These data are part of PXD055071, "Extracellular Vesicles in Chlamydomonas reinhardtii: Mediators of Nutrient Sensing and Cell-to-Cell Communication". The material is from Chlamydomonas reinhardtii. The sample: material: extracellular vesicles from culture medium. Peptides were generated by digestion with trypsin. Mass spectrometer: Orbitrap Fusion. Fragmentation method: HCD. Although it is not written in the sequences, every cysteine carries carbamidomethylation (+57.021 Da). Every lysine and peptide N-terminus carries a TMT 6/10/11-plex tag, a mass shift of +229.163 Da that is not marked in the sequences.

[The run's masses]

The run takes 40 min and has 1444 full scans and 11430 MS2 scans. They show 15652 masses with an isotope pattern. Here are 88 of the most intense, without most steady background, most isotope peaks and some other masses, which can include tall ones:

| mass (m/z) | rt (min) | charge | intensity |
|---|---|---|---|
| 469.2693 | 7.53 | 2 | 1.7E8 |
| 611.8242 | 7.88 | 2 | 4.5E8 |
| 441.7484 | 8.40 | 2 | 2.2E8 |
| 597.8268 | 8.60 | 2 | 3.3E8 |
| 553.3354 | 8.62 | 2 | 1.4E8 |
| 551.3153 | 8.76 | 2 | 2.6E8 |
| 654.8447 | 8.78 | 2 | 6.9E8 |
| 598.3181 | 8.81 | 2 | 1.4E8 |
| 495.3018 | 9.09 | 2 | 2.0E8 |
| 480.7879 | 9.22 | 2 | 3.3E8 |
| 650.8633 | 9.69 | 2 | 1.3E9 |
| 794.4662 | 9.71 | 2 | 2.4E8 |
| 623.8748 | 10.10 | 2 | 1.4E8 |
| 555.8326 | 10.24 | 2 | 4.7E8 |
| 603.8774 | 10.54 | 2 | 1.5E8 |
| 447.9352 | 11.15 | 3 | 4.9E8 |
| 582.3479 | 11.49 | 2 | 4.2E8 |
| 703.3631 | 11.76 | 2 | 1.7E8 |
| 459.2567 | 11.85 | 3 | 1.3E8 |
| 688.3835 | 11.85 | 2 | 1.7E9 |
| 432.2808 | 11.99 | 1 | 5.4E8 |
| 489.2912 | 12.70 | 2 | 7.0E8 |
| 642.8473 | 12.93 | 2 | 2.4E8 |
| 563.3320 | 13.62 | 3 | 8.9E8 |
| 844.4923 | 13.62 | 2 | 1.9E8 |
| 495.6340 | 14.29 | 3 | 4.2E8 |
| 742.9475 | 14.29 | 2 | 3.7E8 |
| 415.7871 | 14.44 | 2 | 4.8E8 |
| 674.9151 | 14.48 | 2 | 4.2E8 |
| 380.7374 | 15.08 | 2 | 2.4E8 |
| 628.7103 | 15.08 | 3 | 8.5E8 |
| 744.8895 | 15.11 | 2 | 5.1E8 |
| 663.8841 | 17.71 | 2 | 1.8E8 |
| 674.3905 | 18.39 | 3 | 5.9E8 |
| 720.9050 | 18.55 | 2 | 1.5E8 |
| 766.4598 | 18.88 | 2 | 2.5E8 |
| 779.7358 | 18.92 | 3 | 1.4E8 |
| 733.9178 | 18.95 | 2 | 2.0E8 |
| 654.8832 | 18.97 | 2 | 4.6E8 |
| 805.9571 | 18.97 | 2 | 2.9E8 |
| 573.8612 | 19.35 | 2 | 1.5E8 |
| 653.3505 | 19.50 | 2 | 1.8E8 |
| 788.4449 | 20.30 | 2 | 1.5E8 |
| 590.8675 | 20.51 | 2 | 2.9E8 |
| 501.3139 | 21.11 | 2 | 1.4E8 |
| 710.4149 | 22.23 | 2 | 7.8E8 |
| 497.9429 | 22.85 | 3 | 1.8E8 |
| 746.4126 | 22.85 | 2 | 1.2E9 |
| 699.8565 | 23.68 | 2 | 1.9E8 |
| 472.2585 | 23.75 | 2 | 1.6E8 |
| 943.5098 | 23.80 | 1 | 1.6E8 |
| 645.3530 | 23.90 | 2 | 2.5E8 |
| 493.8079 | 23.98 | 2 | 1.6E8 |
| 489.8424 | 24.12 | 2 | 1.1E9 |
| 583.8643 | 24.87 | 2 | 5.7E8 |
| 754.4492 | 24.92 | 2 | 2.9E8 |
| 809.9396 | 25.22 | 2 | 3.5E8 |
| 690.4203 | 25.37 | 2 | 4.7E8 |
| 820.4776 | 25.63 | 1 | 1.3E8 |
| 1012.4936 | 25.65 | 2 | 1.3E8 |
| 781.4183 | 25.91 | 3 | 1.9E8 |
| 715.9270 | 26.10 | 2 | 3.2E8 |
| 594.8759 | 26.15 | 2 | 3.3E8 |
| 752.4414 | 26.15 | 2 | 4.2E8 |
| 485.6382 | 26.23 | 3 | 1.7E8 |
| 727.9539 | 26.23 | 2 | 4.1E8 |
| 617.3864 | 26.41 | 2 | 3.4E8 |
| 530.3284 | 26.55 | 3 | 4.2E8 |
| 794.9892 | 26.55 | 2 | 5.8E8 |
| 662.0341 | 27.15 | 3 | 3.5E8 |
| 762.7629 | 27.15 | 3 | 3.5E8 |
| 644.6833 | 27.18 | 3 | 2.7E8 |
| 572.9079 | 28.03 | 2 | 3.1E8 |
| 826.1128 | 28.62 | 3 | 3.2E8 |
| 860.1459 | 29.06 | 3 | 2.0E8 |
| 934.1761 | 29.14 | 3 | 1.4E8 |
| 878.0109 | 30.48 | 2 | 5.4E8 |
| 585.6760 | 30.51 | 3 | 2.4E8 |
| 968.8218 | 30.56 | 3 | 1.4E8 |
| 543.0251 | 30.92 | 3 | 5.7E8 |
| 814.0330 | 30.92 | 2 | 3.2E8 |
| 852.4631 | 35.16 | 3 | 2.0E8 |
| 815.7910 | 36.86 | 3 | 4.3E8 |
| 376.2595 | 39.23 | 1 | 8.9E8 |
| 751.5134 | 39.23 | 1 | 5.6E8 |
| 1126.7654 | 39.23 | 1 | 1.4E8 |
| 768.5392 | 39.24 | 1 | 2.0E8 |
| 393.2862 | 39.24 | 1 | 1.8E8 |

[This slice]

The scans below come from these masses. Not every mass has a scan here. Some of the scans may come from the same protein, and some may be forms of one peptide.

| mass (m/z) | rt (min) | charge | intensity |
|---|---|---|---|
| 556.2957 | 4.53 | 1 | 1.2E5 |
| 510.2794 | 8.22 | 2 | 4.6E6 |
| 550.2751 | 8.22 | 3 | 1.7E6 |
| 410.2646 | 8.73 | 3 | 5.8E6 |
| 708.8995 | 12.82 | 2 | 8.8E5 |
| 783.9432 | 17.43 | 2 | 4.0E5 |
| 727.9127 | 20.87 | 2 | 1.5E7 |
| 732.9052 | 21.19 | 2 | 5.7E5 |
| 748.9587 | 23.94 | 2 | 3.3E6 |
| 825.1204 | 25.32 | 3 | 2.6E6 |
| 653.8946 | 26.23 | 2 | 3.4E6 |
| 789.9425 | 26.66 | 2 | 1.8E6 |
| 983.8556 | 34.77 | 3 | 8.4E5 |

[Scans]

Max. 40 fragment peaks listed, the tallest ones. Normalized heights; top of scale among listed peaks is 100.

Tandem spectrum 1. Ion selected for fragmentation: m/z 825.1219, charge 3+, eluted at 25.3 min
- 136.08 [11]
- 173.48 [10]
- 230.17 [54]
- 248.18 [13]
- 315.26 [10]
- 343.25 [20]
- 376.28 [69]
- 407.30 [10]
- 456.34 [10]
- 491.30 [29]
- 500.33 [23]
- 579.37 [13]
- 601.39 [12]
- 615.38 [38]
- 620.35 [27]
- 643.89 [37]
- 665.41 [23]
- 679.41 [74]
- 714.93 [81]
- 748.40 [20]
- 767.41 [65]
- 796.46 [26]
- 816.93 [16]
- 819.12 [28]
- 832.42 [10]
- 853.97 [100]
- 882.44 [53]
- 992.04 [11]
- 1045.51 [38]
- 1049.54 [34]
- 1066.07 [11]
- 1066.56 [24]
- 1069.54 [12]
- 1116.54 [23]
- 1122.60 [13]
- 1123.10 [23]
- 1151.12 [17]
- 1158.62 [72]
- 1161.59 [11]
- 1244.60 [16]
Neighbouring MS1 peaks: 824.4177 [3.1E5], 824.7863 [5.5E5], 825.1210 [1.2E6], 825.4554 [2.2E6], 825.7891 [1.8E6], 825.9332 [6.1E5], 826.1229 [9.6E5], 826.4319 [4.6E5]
Peaks accounted for: y_1 (376.28) | y_2 (491.30) | y_3 (620.35) | y_4 (767.41) | y_5 (882.44) | y_6 (1045.51) | y_7 (1116.54) | y_9 (1244.60) | b_1 (343.25) | b_2 (456.34) | b_3++ (407.30) | b_5++ (500.33) | b_7++ (615.38) | b_8++ (643.89) | b_9++ (679.41) | b_10++ (714.93) | b_11++ (796.46) | b_12++ (853.97) | b_14++ (992.04) | b_15++ (1049.54) | a_1 (315.26) | precursor-H2O+++ (819.12) | imm(Y) (136.08) | cleaved tag (230.17)
Candidate peptides:
1. LLKGETEGAAYDFEDK: 0.99
From: Serine hydroxymethyltransferase (CHLRE_06g293950v5, A0A2K3DQH9)

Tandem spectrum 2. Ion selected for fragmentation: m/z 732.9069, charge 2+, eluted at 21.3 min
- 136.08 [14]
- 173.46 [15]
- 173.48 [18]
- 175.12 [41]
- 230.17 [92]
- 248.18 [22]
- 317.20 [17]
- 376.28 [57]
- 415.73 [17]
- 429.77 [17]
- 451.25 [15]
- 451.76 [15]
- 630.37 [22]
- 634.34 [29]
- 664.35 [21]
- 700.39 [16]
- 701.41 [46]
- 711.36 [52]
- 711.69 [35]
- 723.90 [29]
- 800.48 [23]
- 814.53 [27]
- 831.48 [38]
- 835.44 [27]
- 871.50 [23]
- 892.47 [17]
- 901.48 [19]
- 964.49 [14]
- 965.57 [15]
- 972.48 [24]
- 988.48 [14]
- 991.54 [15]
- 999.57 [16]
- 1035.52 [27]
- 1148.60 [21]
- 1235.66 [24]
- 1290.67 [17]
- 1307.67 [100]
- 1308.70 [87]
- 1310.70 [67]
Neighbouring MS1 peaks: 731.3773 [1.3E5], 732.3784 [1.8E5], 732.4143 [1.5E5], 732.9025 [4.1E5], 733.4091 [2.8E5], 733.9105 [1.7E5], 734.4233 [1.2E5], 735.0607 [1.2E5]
Peaks accounted for: y_1 (175.12) | y_7 (835.44) | y_8 (964.49) | y_9 (1035.52) | y_10 (1148.60) | b_1 (317.20) | b_4 (630.37) | b_5 (701.41) | b_6 (800.48) | b_7 (871.50) | b_8 (999.57) | b_10 (1290.67) | precursor-H2O++ (723.90) | imm(Y) (136.08) | cleaved tag (230.17)
Candidate peptides:
1. SLAEAVAQYQR: 0.99
From: Dihydrolipoamide acetyltransferase component of pyruvate dehydrogenase complex (CHLRE_04g228350v5, A0A2K3DUS0)

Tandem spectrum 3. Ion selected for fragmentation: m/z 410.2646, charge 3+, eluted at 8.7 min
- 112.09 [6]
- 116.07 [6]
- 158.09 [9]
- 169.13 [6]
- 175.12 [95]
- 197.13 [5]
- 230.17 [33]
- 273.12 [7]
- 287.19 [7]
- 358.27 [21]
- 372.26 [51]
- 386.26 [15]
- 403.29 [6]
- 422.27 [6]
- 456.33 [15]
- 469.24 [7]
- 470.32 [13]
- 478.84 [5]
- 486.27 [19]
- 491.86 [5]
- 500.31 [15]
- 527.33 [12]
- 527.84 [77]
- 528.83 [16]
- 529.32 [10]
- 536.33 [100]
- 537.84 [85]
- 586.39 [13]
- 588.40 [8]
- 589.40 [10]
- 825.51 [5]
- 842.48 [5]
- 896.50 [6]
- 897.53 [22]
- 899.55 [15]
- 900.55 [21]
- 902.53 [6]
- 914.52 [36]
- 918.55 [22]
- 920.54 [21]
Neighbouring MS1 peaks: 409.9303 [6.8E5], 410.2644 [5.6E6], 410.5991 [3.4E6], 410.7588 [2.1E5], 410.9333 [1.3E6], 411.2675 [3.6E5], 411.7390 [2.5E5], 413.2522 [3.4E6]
Peaks accounted for: y_1 (175.12) | y_4 (486.27) | y_5++ (422.27) | b_1 (287.19) | b_2 (386.26) | b_3++ (372.26) | b_5++ (470.32) | b_6++ (527.84) | y_1-NH3 (158.09) | y_2-NH3 (273.12) | y_4-NH3 (469.24) | y_5-H2O (825.51) | a_2 (358.27) | imm(R-NH3) (112.09) | cleaved tag (230.17)
Candidate peptides:
1. GVKPVDR: 0.99
From: Serine hydroxymethyltransferase (CHLRE_06g293950v5, A0A2K3DQH9)

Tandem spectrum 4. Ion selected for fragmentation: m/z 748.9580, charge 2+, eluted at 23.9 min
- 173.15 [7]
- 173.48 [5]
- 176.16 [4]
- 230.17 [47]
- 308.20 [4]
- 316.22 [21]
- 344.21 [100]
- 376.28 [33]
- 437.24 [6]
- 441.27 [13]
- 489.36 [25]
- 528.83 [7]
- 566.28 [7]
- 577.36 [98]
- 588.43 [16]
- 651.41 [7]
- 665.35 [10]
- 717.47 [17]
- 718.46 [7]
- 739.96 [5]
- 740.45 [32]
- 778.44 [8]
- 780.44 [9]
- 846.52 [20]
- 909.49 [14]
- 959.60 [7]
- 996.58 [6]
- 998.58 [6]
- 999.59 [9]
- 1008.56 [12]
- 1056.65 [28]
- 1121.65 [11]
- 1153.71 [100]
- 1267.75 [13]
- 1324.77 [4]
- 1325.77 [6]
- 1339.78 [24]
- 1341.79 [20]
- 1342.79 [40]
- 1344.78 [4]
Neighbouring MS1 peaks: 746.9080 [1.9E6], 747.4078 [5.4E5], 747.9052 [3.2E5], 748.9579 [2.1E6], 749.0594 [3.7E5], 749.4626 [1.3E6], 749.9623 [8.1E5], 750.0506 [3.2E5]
Peaks accounted for: y_1 (376.28) | y_2 (489.36) | y_3 (588.43) | y_4 (717.47) | y_5 (846.52) | y_6 (959.60) | y_7 (1056.65) | y_7++ (528.83) | y_8 (1153.71) | y_8++ (577.36) | b_1 (344.21) | b_2 (441.27) | b_4 (651.41) | b_5 (780.44) | b_6 (909.49) | b_7 (1008.56) | b_8 (1121.65) | a_1 (316.22) | precursor-H2O++ (739.96) | precursor-NH3++ (740.45) | int. PPI (308.20) | int. PPIE (437.24) | int. PPIEE (566.28) | int. PPIEEV (665.35) | cleaved tag (230.17)
Candidate peptides:
1. NPPIEEVIK: 0.99
From: Importin subunit alpha (CHLRE_04g215850v5, A8J9Q1)

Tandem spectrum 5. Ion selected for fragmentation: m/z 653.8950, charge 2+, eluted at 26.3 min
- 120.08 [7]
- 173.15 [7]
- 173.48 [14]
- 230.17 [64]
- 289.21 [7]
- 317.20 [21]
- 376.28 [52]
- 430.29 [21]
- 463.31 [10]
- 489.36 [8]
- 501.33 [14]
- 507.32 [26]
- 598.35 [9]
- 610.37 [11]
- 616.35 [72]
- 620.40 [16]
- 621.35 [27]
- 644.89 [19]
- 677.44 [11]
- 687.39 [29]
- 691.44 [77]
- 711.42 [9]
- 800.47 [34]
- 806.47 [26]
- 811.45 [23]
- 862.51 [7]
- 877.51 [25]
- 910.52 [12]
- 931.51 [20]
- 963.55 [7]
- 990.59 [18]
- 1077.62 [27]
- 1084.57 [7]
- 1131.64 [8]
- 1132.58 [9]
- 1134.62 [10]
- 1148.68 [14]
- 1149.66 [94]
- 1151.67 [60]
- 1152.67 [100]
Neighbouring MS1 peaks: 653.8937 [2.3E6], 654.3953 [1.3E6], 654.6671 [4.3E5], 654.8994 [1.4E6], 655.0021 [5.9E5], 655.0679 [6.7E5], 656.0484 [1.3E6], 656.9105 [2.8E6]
Peaks accounted for: y_1 (376.28) | y_2 (507.32) | y_3 (620.40) | y_4 (691.44) | y_5 (806.47) | y_6 (877.51) | y_7 (990.59) | b_1 (317.20) | b_2 (430.29) | b_3 (501.33) | b_4 (616.35) | b_5 (687.39) | b_6 (800.47) | b_7 (931.51) | b_4-H2O (598.35) | a_1 (289.21) | precursor-H2O++ (644.89) | cleaved tag (230.17)
Candidate peptides:
1. SLADALMK: 0.99
From: Serine hydroxymethyltransferase (CHLRE_06g293950v5, A0A2K3DQH9)

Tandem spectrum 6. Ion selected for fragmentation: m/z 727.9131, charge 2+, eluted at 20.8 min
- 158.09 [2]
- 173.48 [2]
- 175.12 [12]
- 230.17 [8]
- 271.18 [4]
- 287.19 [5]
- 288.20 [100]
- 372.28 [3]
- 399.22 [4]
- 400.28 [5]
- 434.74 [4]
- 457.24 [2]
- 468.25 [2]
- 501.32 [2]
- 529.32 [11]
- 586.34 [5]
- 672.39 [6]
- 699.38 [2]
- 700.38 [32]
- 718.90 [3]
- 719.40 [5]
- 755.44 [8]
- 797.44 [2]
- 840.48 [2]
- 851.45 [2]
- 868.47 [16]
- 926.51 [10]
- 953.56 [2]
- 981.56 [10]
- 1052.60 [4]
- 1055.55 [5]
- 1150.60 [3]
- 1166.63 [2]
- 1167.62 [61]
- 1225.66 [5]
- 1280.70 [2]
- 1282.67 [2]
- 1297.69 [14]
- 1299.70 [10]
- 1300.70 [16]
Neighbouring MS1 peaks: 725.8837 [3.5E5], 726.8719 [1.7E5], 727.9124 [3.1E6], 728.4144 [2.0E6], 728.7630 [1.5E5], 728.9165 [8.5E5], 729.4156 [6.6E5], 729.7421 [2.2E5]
Peaks accounted for: y_1 (175.12) | y_2 (288.20) | y_7 (755.44) | y_9 (926.51) | y_10 (1055.55) | b_1 (287.19) | b_2 (400.28) | b_3 (529.32) | b_4 (586.34) | b_5 (700.38) | b_6 (797.44) | b_7 (868.47) | b_8 (981.56) | b_9 (1052.60) | b_10 (1167.62) | b_11 (1280.70) | y_1-NH3 (158.09) | y_2-NH3 (271.18) | y_4-NH3 (457.24) | b_7-NH3 (851.45) | b_10-NH3 (1150.60) | a_2 (372.28) | a_3 (501.32) | a_5 (672.39) | a_7 (840.48) | a_8 (953.56) | precursor-H2O++ (718.90) | precursor-NH3++ (719.40) | int. PAIAD (468.25) | cleaved tag (230.17)
Candidate peptides:
1. GLEGNPAIADIR: 0.99
From: Serine hydroxymethyltransferase (CHLRE_06g293950v5, A0A2K3DQH9)

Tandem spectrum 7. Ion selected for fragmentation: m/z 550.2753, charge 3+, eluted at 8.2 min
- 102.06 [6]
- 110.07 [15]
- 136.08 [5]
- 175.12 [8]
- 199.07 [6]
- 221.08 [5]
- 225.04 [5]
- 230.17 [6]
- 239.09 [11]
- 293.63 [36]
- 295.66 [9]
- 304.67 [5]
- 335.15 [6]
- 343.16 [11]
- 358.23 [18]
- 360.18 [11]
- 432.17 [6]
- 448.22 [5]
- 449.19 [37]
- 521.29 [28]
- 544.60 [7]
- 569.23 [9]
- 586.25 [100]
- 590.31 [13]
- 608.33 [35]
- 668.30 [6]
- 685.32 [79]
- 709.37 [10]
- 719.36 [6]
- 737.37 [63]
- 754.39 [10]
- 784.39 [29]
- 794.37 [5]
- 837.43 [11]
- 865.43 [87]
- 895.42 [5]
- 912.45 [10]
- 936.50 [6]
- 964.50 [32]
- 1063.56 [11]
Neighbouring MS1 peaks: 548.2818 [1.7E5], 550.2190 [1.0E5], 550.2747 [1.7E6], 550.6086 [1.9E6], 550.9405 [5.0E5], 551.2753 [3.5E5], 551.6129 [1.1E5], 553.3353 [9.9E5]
Peaks accounted for: y_1 (175.12) | y_2 (335.15) | y_3 (449.19) | y_4 (586.25) | y_4++ (293.63) | y_5 (685.32) | y_5++ (343.16) | y_6 (784.39) | y_7 (912.45) | b_1 (358.23) | b_2 (521.29) | b_3 (608.33) | b_4 (737.37) | b_5 (865.43) | b_6 (964.50) | b_7 (1063.56) | y_3-NH3 (432.17) | y_4-NH3 (569.23) | y_5-NH3 (668.30) | y_7-NH3 (895.42) | y_7-NH3++ (448.22) | b_3-H2O (590.31) | b_4-H2O (719.36) | a_4 (709.37) | a_5 (837.43) | a_6 (936.50) | precursor-NH3+++ (544.60) | imm(E) (102.06) | imm(H) (110.07) | imm(Y) (136.08) | cleaved tag (230.17)
Candidate peptides:
1. QYSEQVVHNCR: 0.99
From: Serine hydroxymethyltransferase (CHLRE_06g293950v5, A0A2K3DQH9)

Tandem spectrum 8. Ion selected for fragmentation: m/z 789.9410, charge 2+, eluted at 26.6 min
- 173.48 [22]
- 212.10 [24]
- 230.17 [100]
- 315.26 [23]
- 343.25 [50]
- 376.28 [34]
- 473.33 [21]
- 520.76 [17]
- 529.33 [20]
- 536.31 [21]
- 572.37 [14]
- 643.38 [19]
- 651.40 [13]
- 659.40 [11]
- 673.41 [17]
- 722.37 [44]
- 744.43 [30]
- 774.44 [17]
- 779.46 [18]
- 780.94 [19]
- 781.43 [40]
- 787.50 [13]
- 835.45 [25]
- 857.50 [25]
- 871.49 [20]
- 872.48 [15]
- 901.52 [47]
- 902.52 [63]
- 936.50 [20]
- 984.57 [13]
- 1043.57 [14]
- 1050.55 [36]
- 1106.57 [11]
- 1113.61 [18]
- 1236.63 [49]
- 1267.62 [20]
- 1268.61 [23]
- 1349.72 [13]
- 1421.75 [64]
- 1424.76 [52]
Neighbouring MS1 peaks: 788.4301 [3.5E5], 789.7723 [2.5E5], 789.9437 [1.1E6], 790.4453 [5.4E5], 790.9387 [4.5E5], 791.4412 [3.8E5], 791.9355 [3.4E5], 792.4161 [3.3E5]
Peaks accounted for: y_1 (376.28) | y_2 (536.31) | y_4 (722.37) | y_5 (835.45) | y_6 (936.50) | y_7 (1050.55) | y_8 (1236.63) | b_1 (343.25) | b_2 (529.33) | b_3 (643.38) | b_4 (744.43) | b_5 (857.50) | b_7 (1043.57) | a_1 (315.26) | precursor-H2O++ (780.94) | precursor-NH3++ (781.43) | cleaved tag (230.17)
Candidate peptides:
1. LWNTLGECK: 0.99
From: Small ribosomal subunit protein RACK1 (GBLP, P25387)

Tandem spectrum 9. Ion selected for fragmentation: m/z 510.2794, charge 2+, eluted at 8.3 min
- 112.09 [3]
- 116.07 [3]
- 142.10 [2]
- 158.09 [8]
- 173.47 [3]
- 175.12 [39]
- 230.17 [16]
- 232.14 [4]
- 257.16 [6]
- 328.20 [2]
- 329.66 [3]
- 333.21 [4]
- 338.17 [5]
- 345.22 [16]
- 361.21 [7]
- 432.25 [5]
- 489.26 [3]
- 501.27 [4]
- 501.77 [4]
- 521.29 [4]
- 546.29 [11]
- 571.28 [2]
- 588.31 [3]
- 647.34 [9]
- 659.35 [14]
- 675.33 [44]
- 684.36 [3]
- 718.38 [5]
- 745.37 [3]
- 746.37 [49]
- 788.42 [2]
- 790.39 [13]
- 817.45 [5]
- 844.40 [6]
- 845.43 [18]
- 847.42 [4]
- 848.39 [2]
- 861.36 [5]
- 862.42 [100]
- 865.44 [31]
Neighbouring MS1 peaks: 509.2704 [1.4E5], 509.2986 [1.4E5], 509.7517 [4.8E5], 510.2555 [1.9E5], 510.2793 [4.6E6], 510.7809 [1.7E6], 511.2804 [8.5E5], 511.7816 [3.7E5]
Peaks accounted for: y_1 (175.12) | y_3 (345.22) | y_5 (588.31) | y_6 (659.35) | b_1 (361.21) | b_2 (432.25) | b_3 (546.29) | b_4 (675.33) | b_5 (746.37) | b_6 (845.43) | y_1-NH3 (158.09) | y_2-NH3 (257.16) | y_3-NH3 (328.20) | y_5-NH3 (571.28) | a_1 (333.21) | a_4 (647.34) | a_5 (718.38) | a_6 (817.45) | precursor-H2O++ (501.27) | precursor-NH3++ (501.77) | imm(R-NH3) (112.09) | cleaved tag (230.17)
Candidate peptides:
1. MANEAVR: 0.99
From: Histone H2B (CHLRE_01g062172v5, A8JCT1)

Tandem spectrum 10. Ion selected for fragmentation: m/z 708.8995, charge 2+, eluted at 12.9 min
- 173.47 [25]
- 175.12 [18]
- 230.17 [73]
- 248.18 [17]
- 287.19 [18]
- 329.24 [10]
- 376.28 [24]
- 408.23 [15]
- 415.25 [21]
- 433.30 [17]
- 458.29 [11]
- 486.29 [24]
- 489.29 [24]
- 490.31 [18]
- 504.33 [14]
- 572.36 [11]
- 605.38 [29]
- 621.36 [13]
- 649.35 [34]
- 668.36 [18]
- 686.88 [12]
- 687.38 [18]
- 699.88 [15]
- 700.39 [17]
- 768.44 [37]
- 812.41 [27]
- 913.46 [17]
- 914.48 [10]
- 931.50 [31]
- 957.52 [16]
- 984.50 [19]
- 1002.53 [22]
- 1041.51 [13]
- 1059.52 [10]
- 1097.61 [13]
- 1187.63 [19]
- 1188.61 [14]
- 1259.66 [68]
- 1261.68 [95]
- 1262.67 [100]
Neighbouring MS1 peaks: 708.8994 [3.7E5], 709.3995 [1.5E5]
Peaks accounted for: y_1 (376.28) | y_2 (433.30) | y_3 (504.33) | y_4 (605.38) | y_5 (768.44) | y_6 (931.50) | y_7 (1002.53) | b_1 (287.19) | b_2 (415.25) | b_3 (486.29) | b_4 (649.35) | b_5 (812.41) | b_6 (913.46) | b_7 (984.50) | b_8 (1041.51) | y_6-NH3 (914.48) | a_3 (458.29) | a_4 (621.36) | precursor-H2O++ (699.88) | precursor-NH3++ (700.39) | cleaved tag (230.17)
Candidate peptides:
1. GQAYYTAGK: 0.99
From: RING-type domain-containing protein (CHLRE_16g649150v5, A0A2K3CSP6)

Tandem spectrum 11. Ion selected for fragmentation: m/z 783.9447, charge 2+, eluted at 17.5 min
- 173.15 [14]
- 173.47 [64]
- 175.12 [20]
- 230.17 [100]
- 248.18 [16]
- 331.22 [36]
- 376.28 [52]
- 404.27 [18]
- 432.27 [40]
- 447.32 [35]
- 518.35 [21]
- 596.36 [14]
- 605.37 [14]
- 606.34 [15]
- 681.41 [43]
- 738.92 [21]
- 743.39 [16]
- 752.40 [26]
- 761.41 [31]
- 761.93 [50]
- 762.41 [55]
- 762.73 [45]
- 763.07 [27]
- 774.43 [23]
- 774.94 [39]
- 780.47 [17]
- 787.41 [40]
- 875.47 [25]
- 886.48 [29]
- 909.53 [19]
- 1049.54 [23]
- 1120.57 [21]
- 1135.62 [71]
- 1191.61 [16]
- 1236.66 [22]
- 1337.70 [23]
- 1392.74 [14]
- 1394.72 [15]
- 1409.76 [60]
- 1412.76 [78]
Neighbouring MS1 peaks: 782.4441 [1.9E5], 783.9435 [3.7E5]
Peaks accounted for: y_1 (376.28) | y_2 (447.32) | y_3 (518.35) | y_4 (681.41) | y_5 (780.47) | y_6 (909.53) | y_8 (1135.62) | y_9 (1236.66) | b_1 (331.22) | b_2 (432.27) | b_5 (787.41) | b_6 (886.48) | b_7 (1049.54) | b_8 (1120.57) | b_9 (1191.61) | a_2 (404.27) | precursor-H2O++ (774.94) | cleaved tag (230.17)
Candidate peptides:
1. TTPEEVYAAK: 0.99
From: Dihydroorotase, mitochondrial (CHLRE_11g467550v5, A0A2K3D822)

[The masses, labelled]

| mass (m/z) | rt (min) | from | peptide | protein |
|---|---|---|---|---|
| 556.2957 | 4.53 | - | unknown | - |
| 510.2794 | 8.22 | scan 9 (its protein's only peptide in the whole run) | MANEAVR | Histone H2B (A8JCT1) (rests on one peptide) |
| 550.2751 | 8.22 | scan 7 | QYSEQVVHNCR | Serine hydroxymethyltransferase (A0A2K3DQH9) |
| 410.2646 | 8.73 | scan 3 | GVKPVDR | Serine hydroxymethyltransferase (A0A2K3DQH9) |
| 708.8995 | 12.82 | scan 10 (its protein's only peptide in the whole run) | GQAYYTAGK | RING-type domain-containing protein (A0A2K3CSP6) (rests on one peptide) |
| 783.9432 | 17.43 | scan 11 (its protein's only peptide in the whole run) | TTPEEVYAAK | Dihydroorotase, mitochondrial (A0A2K3D822) (rests on one peptide) |
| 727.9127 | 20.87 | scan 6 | GLEGNPAIADIR | Serine hydroxymethyltransferase (A0A2K3DQH9) |
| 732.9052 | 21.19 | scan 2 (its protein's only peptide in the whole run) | SLAEAVAQYQR | Dihydrolipoamide acetyltransferase component of pyruvate dehydrogenase complex (A0A2K3DUS0) (rests on one peptide) |
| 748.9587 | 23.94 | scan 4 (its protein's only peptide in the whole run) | NPPIEEVIK | Importin subunit alpha (A8J9Q1) (rests on one peptide) |
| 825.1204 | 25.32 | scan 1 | LLKGETEGAAYDFEDK | Serine hydroxymethyltransferase (A0A2K3DQH9) |
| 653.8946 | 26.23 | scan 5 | SLADALMK | Serine hydroxymethyltransferase (A0A2K3DQH9) |
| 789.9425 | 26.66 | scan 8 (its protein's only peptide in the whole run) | LWNTLGECK | GBLP (rests on one peptide) |
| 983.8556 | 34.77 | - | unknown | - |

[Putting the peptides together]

- Scans 1, 3, 5, 6 and 7: 5 peptides of Serine hydroxymethyltransferase (CHLRE_06g293950v5, A0A2K3DQH9). These scans cover residues 274-296, 331-349 and 454-465 of its 488 residues.